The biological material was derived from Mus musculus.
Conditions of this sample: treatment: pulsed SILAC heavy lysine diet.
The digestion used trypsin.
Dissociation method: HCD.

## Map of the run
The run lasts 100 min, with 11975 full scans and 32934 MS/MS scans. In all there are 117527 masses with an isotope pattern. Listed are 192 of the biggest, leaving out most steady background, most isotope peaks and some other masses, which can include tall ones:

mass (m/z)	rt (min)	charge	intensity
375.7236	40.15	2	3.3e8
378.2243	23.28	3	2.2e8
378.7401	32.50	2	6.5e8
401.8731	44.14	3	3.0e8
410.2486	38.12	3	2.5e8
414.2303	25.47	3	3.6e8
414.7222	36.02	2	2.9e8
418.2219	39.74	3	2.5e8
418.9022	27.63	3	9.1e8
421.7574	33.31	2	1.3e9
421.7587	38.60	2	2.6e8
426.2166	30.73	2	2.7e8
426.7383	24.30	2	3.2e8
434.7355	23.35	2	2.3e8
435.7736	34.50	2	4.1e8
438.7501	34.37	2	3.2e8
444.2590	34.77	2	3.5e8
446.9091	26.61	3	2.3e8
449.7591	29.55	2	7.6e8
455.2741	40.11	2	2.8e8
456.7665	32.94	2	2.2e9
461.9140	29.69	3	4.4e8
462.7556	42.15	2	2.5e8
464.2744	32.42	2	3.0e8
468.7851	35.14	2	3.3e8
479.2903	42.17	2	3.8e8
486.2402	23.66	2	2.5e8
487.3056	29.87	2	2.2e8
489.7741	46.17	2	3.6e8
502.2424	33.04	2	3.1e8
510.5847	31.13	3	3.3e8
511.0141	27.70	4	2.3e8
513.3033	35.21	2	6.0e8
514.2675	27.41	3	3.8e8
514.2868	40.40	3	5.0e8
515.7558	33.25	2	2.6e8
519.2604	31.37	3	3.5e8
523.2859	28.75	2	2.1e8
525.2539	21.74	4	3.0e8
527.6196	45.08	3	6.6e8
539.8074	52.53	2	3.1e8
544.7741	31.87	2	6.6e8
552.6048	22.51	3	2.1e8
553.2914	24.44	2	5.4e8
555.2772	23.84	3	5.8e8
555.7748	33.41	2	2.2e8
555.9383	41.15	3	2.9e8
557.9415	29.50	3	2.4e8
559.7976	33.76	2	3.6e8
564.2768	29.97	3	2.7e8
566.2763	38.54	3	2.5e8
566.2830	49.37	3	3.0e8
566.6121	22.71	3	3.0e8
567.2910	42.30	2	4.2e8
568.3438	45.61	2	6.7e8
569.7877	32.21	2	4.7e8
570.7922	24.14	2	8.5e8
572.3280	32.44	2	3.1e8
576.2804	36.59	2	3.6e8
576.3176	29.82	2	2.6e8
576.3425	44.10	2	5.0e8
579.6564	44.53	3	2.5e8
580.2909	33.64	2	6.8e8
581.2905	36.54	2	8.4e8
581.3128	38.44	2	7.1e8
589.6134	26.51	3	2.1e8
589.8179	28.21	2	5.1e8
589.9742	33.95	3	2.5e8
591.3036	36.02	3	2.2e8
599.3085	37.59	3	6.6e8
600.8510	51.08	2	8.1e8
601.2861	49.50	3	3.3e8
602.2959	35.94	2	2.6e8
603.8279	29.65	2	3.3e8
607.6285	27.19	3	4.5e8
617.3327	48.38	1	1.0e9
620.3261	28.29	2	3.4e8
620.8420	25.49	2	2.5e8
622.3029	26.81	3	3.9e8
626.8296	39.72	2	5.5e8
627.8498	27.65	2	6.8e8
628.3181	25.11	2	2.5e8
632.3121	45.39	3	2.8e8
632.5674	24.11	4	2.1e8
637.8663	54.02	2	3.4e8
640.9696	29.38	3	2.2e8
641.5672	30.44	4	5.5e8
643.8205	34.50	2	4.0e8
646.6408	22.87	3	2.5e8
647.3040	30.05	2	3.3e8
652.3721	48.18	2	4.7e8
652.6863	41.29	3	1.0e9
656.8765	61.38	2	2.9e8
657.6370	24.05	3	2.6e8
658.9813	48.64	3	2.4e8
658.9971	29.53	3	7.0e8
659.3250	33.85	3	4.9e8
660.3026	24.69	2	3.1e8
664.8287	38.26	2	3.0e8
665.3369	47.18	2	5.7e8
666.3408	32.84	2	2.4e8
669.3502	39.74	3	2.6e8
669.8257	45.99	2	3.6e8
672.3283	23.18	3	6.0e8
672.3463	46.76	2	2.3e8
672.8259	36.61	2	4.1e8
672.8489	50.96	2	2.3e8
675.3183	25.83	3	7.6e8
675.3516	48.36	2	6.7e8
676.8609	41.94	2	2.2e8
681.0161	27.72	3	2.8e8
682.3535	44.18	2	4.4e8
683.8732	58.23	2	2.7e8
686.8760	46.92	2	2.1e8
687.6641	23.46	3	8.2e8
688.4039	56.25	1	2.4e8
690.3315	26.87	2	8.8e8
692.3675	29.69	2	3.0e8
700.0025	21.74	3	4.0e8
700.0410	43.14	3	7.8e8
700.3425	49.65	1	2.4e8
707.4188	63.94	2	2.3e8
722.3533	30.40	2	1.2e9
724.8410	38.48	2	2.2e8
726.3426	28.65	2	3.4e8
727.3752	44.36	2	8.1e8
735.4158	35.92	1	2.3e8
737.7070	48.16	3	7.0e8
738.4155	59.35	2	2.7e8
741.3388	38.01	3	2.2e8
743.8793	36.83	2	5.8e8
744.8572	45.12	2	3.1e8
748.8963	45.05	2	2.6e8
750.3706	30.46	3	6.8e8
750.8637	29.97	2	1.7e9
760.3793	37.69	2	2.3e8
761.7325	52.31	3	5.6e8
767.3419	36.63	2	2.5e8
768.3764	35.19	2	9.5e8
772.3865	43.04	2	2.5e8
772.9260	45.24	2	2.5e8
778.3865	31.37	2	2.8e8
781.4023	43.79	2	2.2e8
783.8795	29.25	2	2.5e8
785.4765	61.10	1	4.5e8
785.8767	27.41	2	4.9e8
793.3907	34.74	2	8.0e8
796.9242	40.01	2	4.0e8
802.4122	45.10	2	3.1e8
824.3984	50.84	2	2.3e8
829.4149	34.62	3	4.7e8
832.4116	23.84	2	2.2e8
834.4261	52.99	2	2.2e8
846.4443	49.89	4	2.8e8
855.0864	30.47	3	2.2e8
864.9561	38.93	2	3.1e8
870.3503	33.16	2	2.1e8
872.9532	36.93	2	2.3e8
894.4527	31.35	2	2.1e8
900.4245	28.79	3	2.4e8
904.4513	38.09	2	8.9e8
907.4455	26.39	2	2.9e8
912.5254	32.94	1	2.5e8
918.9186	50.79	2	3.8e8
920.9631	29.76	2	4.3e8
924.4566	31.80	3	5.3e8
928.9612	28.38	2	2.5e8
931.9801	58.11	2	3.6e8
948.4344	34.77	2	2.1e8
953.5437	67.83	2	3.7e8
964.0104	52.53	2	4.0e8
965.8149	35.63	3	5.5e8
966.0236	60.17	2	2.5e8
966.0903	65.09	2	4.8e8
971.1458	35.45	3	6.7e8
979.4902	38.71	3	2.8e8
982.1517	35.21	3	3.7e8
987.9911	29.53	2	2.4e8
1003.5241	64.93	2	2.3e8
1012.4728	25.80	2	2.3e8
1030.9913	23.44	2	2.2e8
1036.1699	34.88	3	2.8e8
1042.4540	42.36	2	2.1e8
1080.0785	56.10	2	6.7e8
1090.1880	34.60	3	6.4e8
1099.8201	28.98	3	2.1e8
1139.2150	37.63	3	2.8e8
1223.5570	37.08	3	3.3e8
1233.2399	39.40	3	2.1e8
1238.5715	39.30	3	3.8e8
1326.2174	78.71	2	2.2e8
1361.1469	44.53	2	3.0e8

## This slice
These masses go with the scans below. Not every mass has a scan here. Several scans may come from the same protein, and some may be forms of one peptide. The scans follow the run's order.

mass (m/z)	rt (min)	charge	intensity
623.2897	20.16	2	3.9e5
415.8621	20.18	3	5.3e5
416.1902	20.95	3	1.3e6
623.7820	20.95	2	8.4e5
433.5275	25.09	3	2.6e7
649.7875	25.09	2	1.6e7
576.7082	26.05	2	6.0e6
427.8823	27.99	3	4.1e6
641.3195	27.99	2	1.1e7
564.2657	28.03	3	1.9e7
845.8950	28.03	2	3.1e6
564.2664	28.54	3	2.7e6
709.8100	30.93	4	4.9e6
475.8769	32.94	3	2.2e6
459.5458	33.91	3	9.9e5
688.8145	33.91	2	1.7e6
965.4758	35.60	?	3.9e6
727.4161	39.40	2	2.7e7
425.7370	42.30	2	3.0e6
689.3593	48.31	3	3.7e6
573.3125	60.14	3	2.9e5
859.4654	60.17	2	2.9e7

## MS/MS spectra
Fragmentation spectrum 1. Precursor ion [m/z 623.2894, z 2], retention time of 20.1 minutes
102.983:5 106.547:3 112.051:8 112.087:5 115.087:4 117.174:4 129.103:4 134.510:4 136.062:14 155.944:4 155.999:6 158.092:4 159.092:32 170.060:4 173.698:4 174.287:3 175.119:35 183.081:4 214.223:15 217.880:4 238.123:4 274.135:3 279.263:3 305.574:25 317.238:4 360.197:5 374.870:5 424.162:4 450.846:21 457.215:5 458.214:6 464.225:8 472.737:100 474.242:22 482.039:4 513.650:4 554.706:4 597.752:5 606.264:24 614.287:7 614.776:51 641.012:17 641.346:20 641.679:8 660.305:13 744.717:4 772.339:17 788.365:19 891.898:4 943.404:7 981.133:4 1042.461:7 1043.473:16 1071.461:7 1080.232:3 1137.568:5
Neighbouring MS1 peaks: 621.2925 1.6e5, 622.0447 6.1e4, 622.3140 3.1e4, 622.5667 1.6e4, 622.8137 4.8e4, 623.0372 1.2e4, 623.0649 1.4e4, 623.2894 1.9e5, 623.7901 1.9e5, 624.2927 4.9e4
Peaks accounted for: Imm-R-17 112.087, y1-17 158.092, Imm-W 159.092, y1 175.119, y3 360.197, y4-17 457.215, b3 458.214, y8-17^2+ 464.225, y8^2+ 472.737, y4 474.242, precursor-18^2+ 614.287, precursor-17^2+ 614.776, y6 660.305, b6 772.339, y7 788.365, b8 943.404, y9-17 1042.461, b9 1071.461
Peptide matches:
1. WDRQGENGQR - 99%

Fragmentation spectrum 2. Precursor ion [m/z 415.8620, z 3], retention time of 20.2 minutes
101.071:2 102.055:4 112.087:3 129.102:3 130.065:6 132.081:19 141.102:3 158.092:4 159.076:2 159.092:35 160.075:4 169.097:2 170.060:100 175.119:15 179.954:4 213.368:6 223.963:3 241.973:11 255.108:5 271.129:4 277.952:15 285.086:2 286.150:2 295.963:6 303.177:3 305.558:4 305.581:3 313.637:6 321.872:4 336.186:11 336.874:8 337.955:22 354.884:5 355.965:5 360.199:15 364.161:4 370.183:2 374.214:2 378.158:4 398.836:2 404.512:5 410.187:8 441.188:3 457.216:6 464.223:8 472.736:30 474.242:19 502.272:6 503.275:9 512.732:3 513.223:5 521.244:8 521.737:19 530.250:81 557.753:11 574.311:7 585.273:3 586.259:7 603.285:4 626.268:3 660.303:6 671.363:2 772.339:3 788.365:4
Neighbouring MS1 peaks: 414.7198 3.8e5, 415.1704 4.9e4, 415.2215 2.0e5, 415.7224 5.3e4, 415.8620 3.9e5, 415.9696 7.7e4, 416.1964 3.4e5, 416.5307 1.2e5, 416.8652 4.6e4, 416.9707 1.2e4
Same neutral mass as scan 1, in a different charge state and at about the same time. Shared peaks include scan 1's b6, y1, y3, y4, y6, y7 and y8^2+.
Peaks accounted for: Imm-Q 101.071, Imm-E 102.055, Imm-R-17 112.087, y1-17 158.092, Imm-W 159.092, y1 175.119, y2-17 286.150, y2 303.177, b5-17^2+ 313.637, y3 360.199, b6-17^2+ 378.158, precursor-17^3+ 410.187, b3-17 441.188, y4-17 457.216, y8-17^2+ 464.223, y8^2+ 472.736, y4 474.242, y9-18^2+ 521.244, y9-17^2+ 521.737, y9^2+ 530.250, y5-18 585.273, y5-17 586.259, y5 603.285, b5-17 626.268, y6 660.303, b6 772.339, y7 788.365
Peptide matches:
1. WDRQGENGQR - 99%

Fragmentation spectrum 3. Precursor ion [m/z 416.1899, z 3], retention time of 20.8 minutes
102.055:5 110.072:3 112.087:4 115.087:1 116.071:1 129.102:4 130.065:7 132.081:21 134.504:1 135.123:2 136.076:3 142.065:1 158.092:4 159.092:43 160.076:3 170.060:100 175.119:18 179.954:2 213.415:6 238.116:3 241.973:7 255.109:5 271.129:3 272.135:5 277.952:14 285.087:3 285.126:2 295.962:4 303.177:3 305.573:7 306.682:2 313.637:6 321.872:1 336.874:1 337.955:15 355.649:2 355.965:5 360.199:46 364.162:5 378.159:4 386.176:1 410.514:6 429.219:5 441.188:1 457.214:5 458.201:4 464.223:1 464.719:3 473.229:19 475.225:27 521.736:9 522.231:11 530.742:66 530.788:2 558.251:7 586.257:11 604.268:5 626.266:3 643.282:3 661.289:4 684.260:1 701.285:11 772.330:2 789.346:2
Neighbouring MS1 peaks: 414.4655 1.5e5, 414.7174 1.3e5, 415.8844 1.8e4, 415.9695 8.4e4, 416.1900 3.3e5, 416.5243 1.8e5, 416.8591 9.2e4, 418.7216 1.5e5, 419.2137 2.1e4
Peaks accounted for: Imm-E 102.055, Imm-R-17 112.087, y1-17 158.092, Imm-W 159.092, y1 175.119, y4^2+ 238.116, int DR 272.135, b4-17^2+ 285.126, y2 303.177, b5-17^2+ 313.637, y3 360.199, b6-17^2+ 378.159, y7-18^2+ 386.176, precursor-17^3+ 410.514, b3-17 441.188, y4-18 457.214, y4-17 458.201, y8-18^2+ 464.223, y8-17^2+ 464.719, y8^2+ 473.229, y4 475.225, y9-18^2+ 521.736, y9-17^2+ 522.231, y9^2+ 530.742, y5-18 586.257, y5 604.268, b5-17 626.266, y6-18 643.282, y6 661.289, b6 772.330, y7 789.346
Peptide matches:
1. WDRQGEDGQR - 99%

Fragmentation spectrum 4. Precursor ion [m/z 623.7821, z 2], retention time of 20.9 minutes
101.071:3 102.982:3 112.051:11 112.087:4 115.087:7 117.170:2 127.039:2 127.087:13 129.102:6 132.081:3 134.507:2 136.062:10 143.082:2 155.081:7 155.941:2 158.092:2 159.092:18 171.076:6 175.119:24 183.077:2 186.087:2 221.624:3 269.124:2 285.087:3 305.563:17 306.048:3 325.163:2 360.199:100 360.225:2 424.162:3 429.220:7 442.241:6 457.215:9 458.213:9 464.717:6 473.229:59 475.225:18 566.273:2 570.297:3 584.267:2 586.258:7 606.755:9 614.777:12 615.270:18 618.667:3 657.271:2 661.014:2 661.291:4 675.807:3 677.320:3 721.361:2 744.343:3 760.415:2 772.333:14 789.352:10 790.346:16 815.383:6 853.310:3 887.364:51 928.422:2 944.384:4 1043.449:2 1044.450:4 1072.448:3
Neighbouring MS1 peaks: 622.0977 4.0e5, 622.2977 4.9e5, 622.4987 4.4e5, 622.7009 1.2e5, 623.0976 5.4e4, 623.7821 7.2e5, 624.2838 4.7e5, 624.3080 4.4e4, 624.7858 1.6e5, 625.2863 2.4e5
The same neutral mass as scan 3, at another charge and at about the same time. Shared peaks include scan 3's b6, y1, y3, y4, y6, y7 and y8^2+.
Peaks accounted for: Imm-Q 101.071, Imm-R-17 112.087, y1-17 158.092, Imm-W 159.092, y1 175.119, int QG 186.087, y3 360.199, y4-18 457.215, b3 458.213, y8-17^2+ 464.717, y8^2+ 473.229, y4 475.225, y5-18 586.258, precursor-18^2+ 614.777, precursor-17^2+ 615.270, y6 661.291, a6 744.343, b6 772.333, y7 789.352, b7 887.364, y8-17 928.422, b8 944.384, y9-17 1043.449, a9 1044.450, b9 1072.448
Peptide matches:
1. WDRQGEDGQR - 99%

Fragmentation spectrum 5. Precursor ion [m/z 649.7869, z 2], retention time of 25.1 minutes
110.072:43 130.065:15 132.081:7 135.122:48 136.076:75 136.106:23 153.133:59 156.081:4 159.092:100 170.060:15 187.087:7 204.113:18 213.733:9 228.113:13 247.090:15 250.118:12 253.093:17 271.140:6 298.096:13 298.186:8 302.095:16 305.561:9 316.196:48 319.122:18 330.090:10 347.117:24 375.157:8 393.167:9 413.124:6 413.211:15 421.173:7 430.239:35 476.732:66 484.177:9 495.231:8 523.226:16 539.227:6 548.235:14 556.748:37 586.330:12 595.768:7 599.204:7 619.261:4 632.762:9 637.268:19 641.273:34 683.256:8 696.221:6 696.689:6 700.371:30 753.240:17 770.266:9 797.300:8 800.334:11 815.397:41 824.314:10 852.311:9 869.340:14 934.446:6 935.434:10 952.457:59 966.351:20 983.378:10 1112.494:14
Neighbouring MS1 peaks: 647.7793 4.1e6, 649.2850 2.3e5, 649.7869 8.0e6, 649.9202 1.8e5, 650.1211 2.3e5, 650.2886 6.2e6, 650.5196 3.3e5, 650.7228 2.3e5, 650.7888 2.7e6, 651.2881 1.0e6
Peaks accounted for: Imm-H 110.072, y1-18 135.122, Imm-Y 136.076, y1-17 136.106, y1 153.133, Imm-W 159.092, int HD 253.093, int NGV 271.140, int C[Carbamidomethyl]H 298.096, y2-18 298.186, y2 316.196, a2 319.122, b2 347.117, int C[Carbamidomethyl]HD 413.124, y3-17 413.211, y3 430.239, y8^2+ 476.732, b3 484.177, y9-17^2+ 548.235, y9^2+ 556.748, y5 586.330, b4 599.204, precursor-17^2+ 641.273, b5-17 696.221, y6 700.371, b6-17 753.240, b6 770.266, y7 815.397, b7-17 852.311, b7 869.340, y8-18 934.446, y8-17 935.434, y8 952.457, b8-17 966.351, b8 983.378, y9 1112.494
Peptide matches:
1. WC[Carbamidomethyl]HDNGVNYK[Label:13C(6)] - 99%

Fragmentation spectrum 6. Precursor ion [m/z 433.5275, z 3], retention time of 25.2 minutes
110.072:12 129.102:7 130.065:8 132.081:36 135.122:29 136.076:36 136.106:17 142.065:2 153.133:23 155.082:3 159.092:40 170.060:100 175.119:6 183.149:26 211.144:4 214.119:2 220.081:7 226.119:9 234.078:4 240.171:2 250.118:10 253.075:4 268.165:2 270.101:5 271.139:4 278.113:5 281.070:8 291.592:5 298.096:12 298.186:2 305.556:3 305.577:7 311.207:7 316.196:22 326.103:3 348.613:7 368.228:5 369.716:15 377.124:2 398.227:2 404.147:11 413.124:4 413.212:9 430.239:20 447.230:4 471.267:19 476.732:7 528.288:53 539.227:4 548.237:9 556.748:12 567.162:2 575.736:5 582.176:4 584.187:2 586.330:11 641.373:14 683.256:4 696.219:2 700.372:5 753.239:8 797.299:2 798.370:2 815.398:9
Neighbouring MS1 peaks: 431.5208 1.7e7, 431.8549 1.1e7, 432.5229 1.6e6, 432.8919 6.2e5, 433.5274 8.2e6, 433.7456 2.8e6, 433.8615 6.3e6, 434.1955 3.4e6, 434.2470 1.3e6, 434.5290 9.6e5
The same neutral mass as scan 5, in a different charge state and at about the same time. Shared peaks include scan 5's y1, y2, y3, y5, y6, y7, y8^2+ and y9^2+.
Peaks accounted for: Imm-H 110.072, y1-18 135.122, Imm-Y 136.076, y1-17 136.106, y1 153.133, Imm-W 159.092, int NGV 271.139, y2-18 298.186, y2 316.196, b5-17^2+ 348.613, b6-17^2+ 377.124, int C[Carbamidomethyl]HD 413.124, y3-17 413.212, y3 430.239, y8^2+ 476.732, y9-17^2+ 548.237, y9^2+ 556.748, y5 586.330, b5-17 696.219, y6 700.372, b6-17 753.239, y7-17 798.370, y7 815.398
Peptide matches:
1. WC[Carbamidomethyl]HDNGVNYK[Label:13C(6)] - 99%

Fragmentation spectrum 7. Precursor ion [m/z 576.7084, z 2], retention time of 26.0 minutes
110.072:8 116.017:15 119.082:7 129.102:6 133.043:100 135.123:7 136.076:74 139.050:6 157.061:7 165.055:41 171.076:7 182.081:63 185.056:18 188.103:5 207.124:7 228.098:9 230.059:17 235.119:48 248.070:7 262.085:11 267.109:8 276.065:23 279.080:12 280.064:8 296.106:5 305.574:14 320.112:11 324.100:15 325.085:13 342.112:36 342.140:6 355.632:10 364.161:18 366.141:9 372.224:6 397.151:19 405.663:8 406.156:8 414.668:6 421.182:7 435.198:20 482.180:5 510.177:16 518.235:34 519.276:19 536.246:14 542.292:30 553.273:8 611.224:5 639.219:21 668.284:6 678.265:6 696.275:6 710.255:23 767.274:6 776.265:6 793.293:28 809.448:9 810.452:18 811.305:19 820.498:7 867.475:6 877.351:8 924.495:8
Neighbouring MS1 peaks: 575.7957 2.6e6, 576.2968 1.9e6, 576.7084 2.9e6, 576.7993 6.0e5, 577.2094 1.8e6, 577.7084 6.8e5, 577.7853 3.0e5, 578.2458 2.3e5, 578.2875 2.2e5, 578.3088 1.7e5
Peaks accounted for: Imm-H 110.072, a1 133.043, Imm-Y 136.076, y1 182.081, int PH-28 207.124, int PH 235.119, a2 248.070, int TC[Carbamidomethyl] 262.085, int HE 267.109, b2 276.065, b5^2+ 320.112, y2-18 324.100, y2 342.112, b6^2+ 355.632, int PHE 364.161, b7-18^2+ 397.151, b7^2+ 406.156, int PHEA 435.198, a4 482.180, b4 510.177, int PHEAT 536.246, a5 611.224, b5 639.219, int PHEATC[Carbamidomethyl] 696.275, b6 710.255, b7-18 793.293, b7 811.305, y7 877.351
Peptide matches:
1. C[Carbamidomethyl]DPHEATC[Carbamidomethyl]Y - 99%

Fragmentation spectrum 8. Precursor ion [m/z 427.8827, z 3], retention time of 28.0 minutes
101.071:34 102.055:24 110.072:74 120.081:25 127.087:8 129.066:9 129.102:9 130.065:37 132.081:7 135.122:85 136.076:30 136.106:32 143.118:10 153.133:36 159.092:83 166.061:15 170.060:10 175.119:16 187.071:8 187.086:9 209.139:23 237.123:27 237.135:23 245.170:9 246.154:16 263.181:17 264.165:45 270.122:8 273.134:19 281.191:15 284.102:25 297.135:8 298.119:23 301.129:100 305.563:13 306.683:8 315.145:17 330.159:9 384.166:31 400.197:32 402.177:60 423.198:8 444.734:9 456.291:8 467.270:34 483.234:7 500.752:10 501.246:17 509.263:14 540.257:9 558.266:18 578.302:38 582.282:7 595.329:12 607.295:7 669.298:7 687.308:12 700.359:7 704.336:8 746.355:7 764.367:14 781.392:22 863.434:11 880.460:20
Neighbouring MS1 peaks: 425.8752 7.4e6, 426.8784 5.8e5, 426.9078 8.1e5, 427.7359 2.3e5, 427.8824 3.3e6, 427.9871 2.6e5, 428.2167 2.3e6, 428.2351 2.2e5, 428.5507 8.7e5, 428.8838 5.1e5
Peaks accounted for: Imm-Q 101.071, Imm-E 102.055, Imm-H 110.072, y1-18 135.122, Imm-Y 136.076, y1-17 136.106, y1 153.133, Imm-W 159.092, int GE 187.071, int HV-28 209.139, a2 237.123, int HV 237.135, y2-18 263.181, y2-17 264.165, int YH-28 273.134, y2 281.191, int YH 301.129, int QW 315.145, b3-18 384.166, int YHV 400.197, b3 402.177, int HVGE 423.198, y3 467.270, b4-18 483.234, y8-17^2+ 500.752, b4 501.246, y8^2+ 509.263, b5-18 540.257, b5 558.266, y4-17 578.302, y9-17^2+ 582.282, y4 595.329, b6-18 669.298, b6 687.308, y6-17 764.367, y6 781.392, y7-17 863.434, y7 880.460
Peptide matches:
1. TYHVGEQWQK[Label:13C(6)] - 99%

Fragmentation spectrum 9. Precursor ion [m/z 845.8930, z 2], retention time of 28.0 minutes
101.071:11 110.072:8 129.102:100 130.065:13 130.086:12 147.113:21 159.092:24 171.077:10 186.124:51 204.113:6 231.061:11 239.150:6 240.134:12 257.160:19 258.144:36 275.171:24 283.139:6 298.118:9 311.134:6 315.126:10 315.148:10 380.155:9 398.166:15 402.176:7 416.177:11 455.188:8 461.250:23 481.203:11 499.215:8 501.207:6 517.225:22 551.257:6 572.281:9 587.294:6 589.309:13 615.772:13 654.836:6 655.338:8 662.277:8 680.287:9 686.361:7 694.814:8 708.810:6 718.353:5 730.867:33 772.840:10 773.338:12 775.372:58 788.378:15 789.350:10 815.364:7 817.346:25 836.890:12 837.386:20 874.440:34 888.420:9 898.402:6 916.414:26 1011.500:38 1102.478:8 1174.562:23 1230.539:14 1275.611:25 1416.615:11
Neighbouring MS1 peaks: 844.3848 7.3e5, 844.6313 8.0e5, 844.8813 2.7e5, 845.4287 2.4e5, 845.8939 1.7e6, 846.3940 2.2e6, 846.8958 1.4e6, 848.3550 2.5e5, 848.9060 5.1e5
Peaks accounted for: Imm-Q 101.071, Imm-H 110.072, y1-18 129.102, y1-17 130.086, y1 147.113, Imm-W 159.092, int GK 186.124, b2 231.061, y2-18 257.160, y2-17 258.144, y2 275.171, int QW 315.148, b4-18 398.166, int TYH 402.176, b4 416.177, y3 461.250, b5-18 499.215, int GEQW 501.207, b5 517.225, y4-17 572.281, y4 589.309, b11^2+ 615.772, b6-18 662.277, b6 680.287, b12^2+ 708.810, y5 718.353, y12^2+ 730.867, b13^2+ 772.840, b13^2+ isotope 773.338, y6 775.372, y13^2+ 788.378, a7 789.350, b7 817.346, precursor-18^2+ 836.890, precursor-17^2+ 837.386, y7 874.440, a8 888.420, b8-18 898.402, b8 916.414, y8 1011.500, b10 1102.478, y9 1174.562, b11 1230.539, y10 1275.611, b12 1416.615
Peptide matches:
1. DDGKTYHVGEQWQK - 99%

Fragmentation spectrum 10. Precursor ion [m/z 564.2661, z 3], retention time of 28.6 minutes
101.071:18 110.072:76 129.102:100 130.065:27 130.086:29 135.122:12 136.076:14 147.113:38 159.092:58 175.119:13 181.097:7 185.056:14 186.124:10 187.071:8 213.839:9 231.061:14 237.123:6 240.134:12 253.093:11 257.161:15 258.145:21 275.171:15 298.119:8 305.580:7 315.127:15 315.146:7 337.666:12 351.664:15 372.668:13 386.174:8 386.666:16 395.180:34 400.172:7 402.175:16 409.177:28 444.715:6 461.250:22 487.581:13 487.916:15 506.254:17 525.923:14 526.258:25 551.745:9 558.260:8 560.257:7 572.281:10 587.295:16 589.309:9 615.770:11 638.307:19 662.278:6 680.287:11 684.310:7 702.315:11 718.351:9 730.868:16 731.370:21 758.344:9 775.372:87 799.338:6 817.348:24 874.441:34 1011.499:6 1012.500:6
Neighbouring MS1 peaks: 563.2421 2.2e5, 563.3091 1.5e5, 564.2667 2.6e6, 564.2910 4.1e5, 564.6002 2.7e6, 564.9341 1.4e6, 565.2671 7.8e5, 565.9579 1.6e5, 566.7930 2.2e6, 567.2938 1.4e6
The same neutral mass as scan 9, in a different charge state. Shared peaks include that scan's y2, y3, y4, y5, y6, y7, y8 and y12^2+.
Peaks accounted for: Imm-Q 101.071, Imm-H 110.072, y1-18 129.102, y1-17 130.086, Imm-Y 136.076, y1 147.113, Imm-W 159.092, int GK 186.124, int GE 187.071, b2 231.061, y2-18 257.161, y2-17 258.145, y2 275.171, int GEQ 315.127, int QW 315.146, b7-18^2+ 400.172, int TYH 402.175, b7^2+ 409.177, y3 461.250, y12^3+ 487.581, y12^3+ isotope 487.916, y8^2+ 506.254, y13^3+ 525.923, y13^3+ isotope 526.258, b10^2+ 551.745, precursor-18^3+ 558.260, y4-17 572.281, y4 589.309, b11^2+ 615.770, y10^2+ 638.307, b6-18 662.278, b6 680.287, y5 718.351, y12^2+ 730.868, y12^2+ isotope 731.370, y6-17 758.344, y6 775.372, b7-18 799.338, b7 817.348, y7 874.441, y8 1011.499, y8 isotope 1012.500
Peptide matches:
1. DDGKTYHVGEQWQK - 99%

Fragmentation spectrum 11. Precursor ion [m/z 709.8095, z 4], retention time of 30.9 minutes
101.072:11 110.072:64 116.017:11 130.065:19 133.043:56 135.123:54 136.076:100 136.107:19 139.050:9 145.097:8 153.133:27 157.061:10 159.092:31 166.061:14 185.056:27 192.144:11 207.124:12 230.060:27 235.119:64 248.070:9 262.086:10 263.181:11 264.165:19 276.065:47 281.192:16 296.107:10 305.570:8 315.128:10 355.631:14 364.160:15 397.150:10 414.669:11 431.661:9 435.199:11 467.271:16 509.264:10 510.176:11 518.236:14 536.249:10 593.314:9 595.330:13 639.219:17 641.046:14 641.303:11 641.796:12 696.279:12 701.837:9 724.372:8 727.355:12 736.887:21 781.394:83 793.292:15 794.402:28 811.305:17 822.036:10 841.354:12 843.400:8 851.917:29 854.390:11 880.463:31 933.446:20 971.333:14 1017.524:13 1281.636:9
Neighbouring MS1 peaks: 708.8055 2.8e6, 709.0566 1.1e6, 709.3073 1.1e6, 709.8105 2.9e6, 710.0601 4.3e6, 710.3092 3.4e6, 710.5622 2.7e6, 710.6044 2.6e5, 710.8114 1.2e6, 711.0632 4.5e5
Compared with scan 8, the neutral mass is about 1554.58 Da heavier. Recurring here: scan 8's y1, y2, y3, y4, y6, y7 and y8^2+.
Peaks accounted for: Imm-Q 101.072, Imm-H 110.072, a1 133.043, y1-18 135.123, Imm-Y 136.076, y1-17 136.107, y1 153.133, Imm-W 159.092, int GK[Label:13C(6)] 192.144, int PH-28 207.124, int PH 235.119, a2 248.070, int TC[Carbamidomethyl] 262.086, y2-18 263.181, y2-17 264.165, b2 276.065, y2 281.192, int GEQ 315.128, b6^2+ 355.631, int PHE 364.160, b7-18^2+ 397.150, int PHEA 435.199, y3 467.271, y8^2+ 509.264, b4 510.176, int PHEAT 536.249, y4 595.330, b5 639.219, y21^4+ 641.046, y21^4+ isotope 641.303, int PHEATC[Carbamidomethyl] 696.279, y5 724.372, y12^2+ 736.887, y6 781.394, b7-18 793.292, y13^2+ 794.402, b7 811.305, y20^3+ 822.036, y14-17^2+ 843.400, y14^2+ 851.917, y21^3+ 854.390, y7 880.463, y15^2+ 933.446, b8 971.333, y8 1017.524, y10 1281.636
Peptide matches:
1. C[Carbamidomethyl]DPHEATC[Carbamidomethyl]YDDGK[Label:13C(6)]TYHVGEQWQK[Label:13C(6)] - 99%

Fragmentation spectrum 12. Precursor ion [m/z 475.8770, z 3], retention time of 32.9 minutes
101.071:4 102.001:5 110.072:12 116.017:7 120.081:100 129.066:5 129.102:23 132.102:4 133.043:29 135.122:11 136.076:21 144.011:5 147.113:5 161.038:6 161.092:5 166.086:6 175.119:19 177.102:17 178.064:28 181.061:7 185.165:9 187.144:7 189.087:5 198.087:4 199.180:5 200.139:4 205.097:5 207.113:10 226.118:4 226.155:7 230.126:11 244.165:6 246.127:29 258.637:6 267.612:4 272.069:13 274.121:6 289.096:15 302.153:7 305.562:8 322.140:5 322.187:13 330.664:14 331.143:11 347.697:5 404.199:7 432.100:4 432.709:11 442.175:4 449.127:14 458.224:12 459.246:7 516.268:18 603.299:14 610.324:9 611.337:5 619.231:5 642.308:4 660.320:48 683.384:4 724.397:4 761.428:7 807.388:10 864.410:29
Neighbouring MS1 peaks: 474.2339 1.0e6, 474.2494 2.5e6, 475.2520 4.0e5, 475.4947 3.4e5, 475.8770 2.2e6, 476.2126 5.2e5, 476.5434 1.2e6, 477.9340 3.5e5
Peaks accounted for: Imm-Q 101.071, Imm-H 110.072, Imm-F 120.081, a1 133.043, y1 175.119, int GF-28 177.102, int GF 205.097, y3^2+ 230.126, int C[Carbamidomethyl]L-28 246.127, y4^2+ 258.637, b2-17 272.069, int C[Carbamidomethyl]L 274.121, b2 289.096, y5^2+ 302.153, y2 322.187, y6^2+ 330.664, int C[Carbamidomethyl]LG 331.143, y7^2+ 404.199, b3-17 432.100, y8^2+ 432.709, b3 449.127, y3 459.246, y4 516.268, y5 603.299, b5 619.231, y6-18 642.308, y6 660.320, y7 807.388, y8 864.410
Peptide matches:
1. C[Carbamidomethyl]QC[Carbamidomethyl]LGFGSGHFR - 99%

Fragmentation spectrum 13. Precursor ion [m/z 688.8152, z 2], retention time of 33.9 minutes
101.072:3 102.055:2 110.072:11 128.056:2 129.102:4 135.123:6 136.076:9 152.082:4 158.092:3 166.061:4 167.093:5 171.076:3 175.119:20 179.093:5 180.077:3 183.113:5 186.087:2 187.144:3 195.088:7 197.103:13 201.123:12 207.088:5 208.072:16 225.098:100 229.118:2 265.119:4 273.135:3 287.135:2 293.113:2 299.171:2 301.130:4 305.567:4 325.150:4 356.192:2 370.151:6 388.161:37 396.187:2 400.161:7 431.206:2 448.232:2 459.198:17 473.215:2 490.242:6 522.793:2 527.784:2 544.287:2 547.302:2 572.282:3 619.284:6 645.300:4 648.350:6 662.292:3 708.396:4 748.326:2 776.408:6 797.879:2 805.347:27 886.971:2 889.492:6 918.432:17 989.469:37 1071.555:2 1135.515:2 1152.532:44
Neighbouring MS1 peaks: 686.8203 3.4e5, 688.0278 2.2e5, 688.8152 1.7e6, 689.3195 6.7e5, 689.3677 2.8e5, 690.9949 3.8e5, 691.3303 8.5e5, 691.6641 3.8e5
Peaks accounted for: Imm-E 102.055, Imm-H 110.072, Imm-Y 136.076, y1-17 158.092, y1 175.119, a2 197.103, b2-18 207.088, b2 225.098, int HY-28 273.135, y2-17 287.135, int HY 301.130, b3-18 370.151, b3 388.161, a4 431.206, b4 459.198, y3-17 473.215, y3 490.242, a5 544.287, b5 572.282, y4 619.284, y10^2+ 645.300, y5 748.326, y6 805.347, y7 918.432, y8 989.469, y9-17 1135.515, y9 1152.532
Peptide matches:
1. SHYAIGEEWER - 99%

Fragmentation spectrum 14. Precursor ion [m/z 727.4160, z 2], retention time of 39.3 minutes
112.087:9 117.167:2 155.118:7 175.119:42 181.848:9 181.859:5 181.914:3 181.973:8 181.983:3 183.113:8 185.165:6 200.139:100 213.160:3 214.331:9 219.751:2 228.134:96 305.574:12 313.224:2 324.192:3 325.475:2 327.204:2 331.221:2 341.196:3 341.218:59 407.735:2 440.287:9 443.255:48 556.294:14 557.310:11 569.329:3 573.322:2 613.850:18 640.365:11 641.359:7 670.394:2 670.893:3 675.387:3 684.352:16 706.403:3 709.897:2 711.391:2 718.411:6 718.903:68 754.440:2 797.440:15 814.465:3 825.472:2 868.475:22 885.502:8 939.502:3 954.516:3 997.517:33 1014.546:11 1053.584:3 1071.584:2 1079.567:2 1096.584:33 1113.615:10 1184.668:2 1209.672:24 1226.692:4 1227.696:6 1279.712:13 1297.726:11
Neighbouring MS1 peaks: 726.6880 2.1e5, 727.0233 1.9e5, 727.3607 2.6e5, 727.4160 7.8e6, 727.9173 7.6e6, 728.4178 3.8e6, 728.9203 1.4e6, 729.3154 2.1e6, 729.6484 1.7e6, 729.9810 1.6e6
Peaks accounted for: Imm-R-17 112.087, y1 175.119, int IV-28 185.165, a2 200.139, int IV 213.160, b2 228.134, a3 313.224, b3-17 324.192, y2 331.221, b3 341.218, y6^2+ 407.735, b4 440.287, y7^2+ 443.255, y4-17 556.294, y9^2+ 557.310, b5 569.329, y4 573.322, y10^2+ 613.850, b6 640.365, y11^2+ 670.394, y11^2+ isotope 670.893, y5-17 684.352, precursor-18^2+ 718.411, precursor-17^2+ 718.903, y6-17 797.440, y6 814.465, y7-17 868.475, y7 885.502, y8-17 997.517, y8 1014.546, y9-17 1096.584, y9 1113.615, y10-17 1209.672, y10 1226.692, b11 1279.712
Peptide matches:
1. NIIVEALQNQRR - 99%

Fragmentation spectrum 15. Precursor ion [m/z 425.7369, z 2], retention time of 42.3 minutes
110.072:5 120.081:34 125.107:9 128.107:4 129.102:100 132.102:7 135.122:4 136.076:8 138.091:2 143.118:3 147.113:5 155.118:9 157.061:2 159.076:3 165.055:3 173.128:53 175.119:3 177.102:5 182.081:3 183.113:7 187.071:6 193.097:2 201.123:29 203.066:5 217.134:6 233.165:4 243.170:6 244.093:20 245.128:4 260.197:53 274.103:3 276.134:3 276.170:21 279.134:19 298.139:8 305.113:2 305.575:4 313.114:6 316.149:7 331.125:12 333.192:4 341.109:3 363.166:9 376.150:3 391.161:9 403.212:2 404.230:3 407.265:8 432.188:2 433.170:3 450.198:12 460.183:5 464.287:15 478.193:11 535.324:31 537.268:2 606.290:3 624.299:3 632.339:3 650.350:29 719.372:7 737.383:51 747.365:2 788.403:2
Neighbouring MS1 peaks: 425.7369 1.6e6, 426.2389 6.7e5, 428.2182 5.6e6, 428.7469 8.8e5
Peaks accounted for: Imm-F 120.081, y1 132.102, int DA-28 159.076, a2 173.128, b2-18 183.113, int DA 187.071, b2 201.123, int SD 203.066, y2-17 243.170, int DAG 244.093, y2 260.197, int SDA 274.103, int AGF 276.134, int FK 276.170, b3-18 298.139, b3 316.149, int SDAG 331.125, int GFK 333.192, int DAGF 391.161, int AGFK 404.230, y3 407.265, y4 464.287, y5 535.324, y6-18 632.339, y6 650.350, b7 719.372, y7 737.383
Peptide matches:
1. LSDAGFKL - 99%

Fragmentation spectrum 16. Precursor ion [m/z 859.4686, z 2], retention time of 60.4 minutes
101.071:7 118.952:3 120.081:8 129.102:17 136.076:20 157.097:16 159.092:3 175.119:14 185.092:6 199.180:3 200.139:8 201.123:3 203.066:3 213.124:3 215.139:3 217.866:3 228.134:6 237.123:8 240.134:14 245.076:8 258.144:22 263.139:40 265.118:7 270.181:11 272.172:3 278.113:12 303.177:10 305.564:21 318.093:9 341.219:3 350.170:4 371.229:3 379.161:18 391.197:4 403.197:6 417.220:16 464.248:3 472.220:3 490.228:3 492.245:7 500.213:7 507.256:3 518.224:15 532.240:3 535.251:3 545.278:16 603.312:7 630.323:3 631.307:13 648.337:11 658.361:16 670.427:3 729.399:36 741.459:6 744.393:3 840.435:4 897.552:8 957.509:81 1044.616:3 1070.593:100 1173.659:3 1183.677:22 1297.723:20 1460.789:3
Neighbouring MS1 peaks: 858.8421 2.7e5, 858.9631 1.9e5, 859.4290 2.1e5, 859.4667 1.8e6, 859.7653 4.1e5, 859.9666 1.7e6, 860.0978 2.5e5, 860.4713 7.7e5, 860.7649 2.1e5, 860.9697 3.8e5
Peaks accounted for: Imm-Q 101.071, a2 129.102, Imm-Y 136.076, b2 157.097, y1 175.119, int NI-28 200.139, int VT 201.123, int NI 228.134, int TY-28 237.123, b3-18 240.134, b3 258.144, int TY 265.118, int YN 278.113, y2 303.177, int NII 341.219, int TYN 379.161, int YNI 391.197, b4-18 403.197, y3 417.220, int TYNI 492.245, a5 507.256, b5-17 518.224, b5 535.251, y4 545.278, b6-18 630.323, b6-17 631.307, b6 648.337, y5 658.361, y6 729.399, b7-17 744.393, y7-18 840.435, y8 957.509, y9 1070.593, b11 1173.659, y10 1183.677, y11 1297.723, y12 1460.789
Peptide matches:
1. GVTYNIIVEALQNQR - 99%

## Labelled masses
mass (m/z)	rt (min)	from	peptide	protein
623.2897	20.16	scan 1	WDRQGENGQR	Fn1
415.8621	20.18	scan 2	WDRQGENGQR	Fn1
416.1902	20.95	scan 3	WDRQGEDGQR	Fn1 (or a close relative)
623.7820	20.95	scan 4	WDRQGEDGQR	Fn1 (or a close relative)
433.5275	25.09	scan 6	WC[Carbamidomethyl]HDNGVNYK[Label:13C(6)]	Fn1
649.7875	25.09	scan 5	WC[Carbamidomethyl]HDNGVNYK[Label:13C(6)]	Fn1
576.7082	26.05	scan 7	C[Carbamidomethyl]DPHEATC[Carbamidomethyl]Y	Fn1
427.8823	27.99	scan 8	TYHVGEQWQK[Label:13C(6)]	Fn1
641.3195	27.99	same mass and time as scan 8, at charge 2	TYHVGEQWQK[Label:13C(6)]	Fn1
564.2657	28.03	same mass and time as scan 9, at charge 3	DDGKTYHVGEQWQK	Fn1
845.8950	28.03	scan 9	DDGKTYHVGEQWQK	Fn1
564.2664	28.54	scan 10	DDGKTYHVGEQWQK	Fn1
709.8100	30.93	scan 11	C[Carbamidomethyl]DPHEATC[Carbamidomethyl]YDDGK[Label:13C(6)]TYHVGEQWQK[Label:13C(6)]	Fn1
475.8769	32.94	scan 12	C[Carbamidomethyl]QC[Carbamidomethyl]LGFGSGHFR	Fn1
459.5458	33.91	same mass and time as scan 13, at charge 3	SHYAIGEEWER	Fn1
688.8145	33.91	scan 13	SHYAIGEEWER	Fn1
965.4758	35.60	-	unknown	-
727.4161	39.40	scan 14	NIIVEALQNQRR	Fn1
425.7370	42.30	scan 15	LSDAGFKL	Fn1
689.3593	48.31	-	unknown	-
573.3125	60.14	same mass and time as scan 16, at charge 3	GVTYNIIVEALQNQR	Fn1
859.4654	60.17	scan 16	GVTYNIIVEALQNQR	Fn1

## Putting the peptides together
- Scans 1, 2, 3, 4, 5, 6, 7, 8, 9, 10, 11, 12, 13, 14, 15 and 16: 12 peptides of Fibronectin (Fn1, P11276). These scans cover residues 2255-2270, 2303-2321, 2323-2334, 2340-2349, 2354-2363 and 2378-2400 of its 2477 residues. 1 of the peptides could also come from a close relative.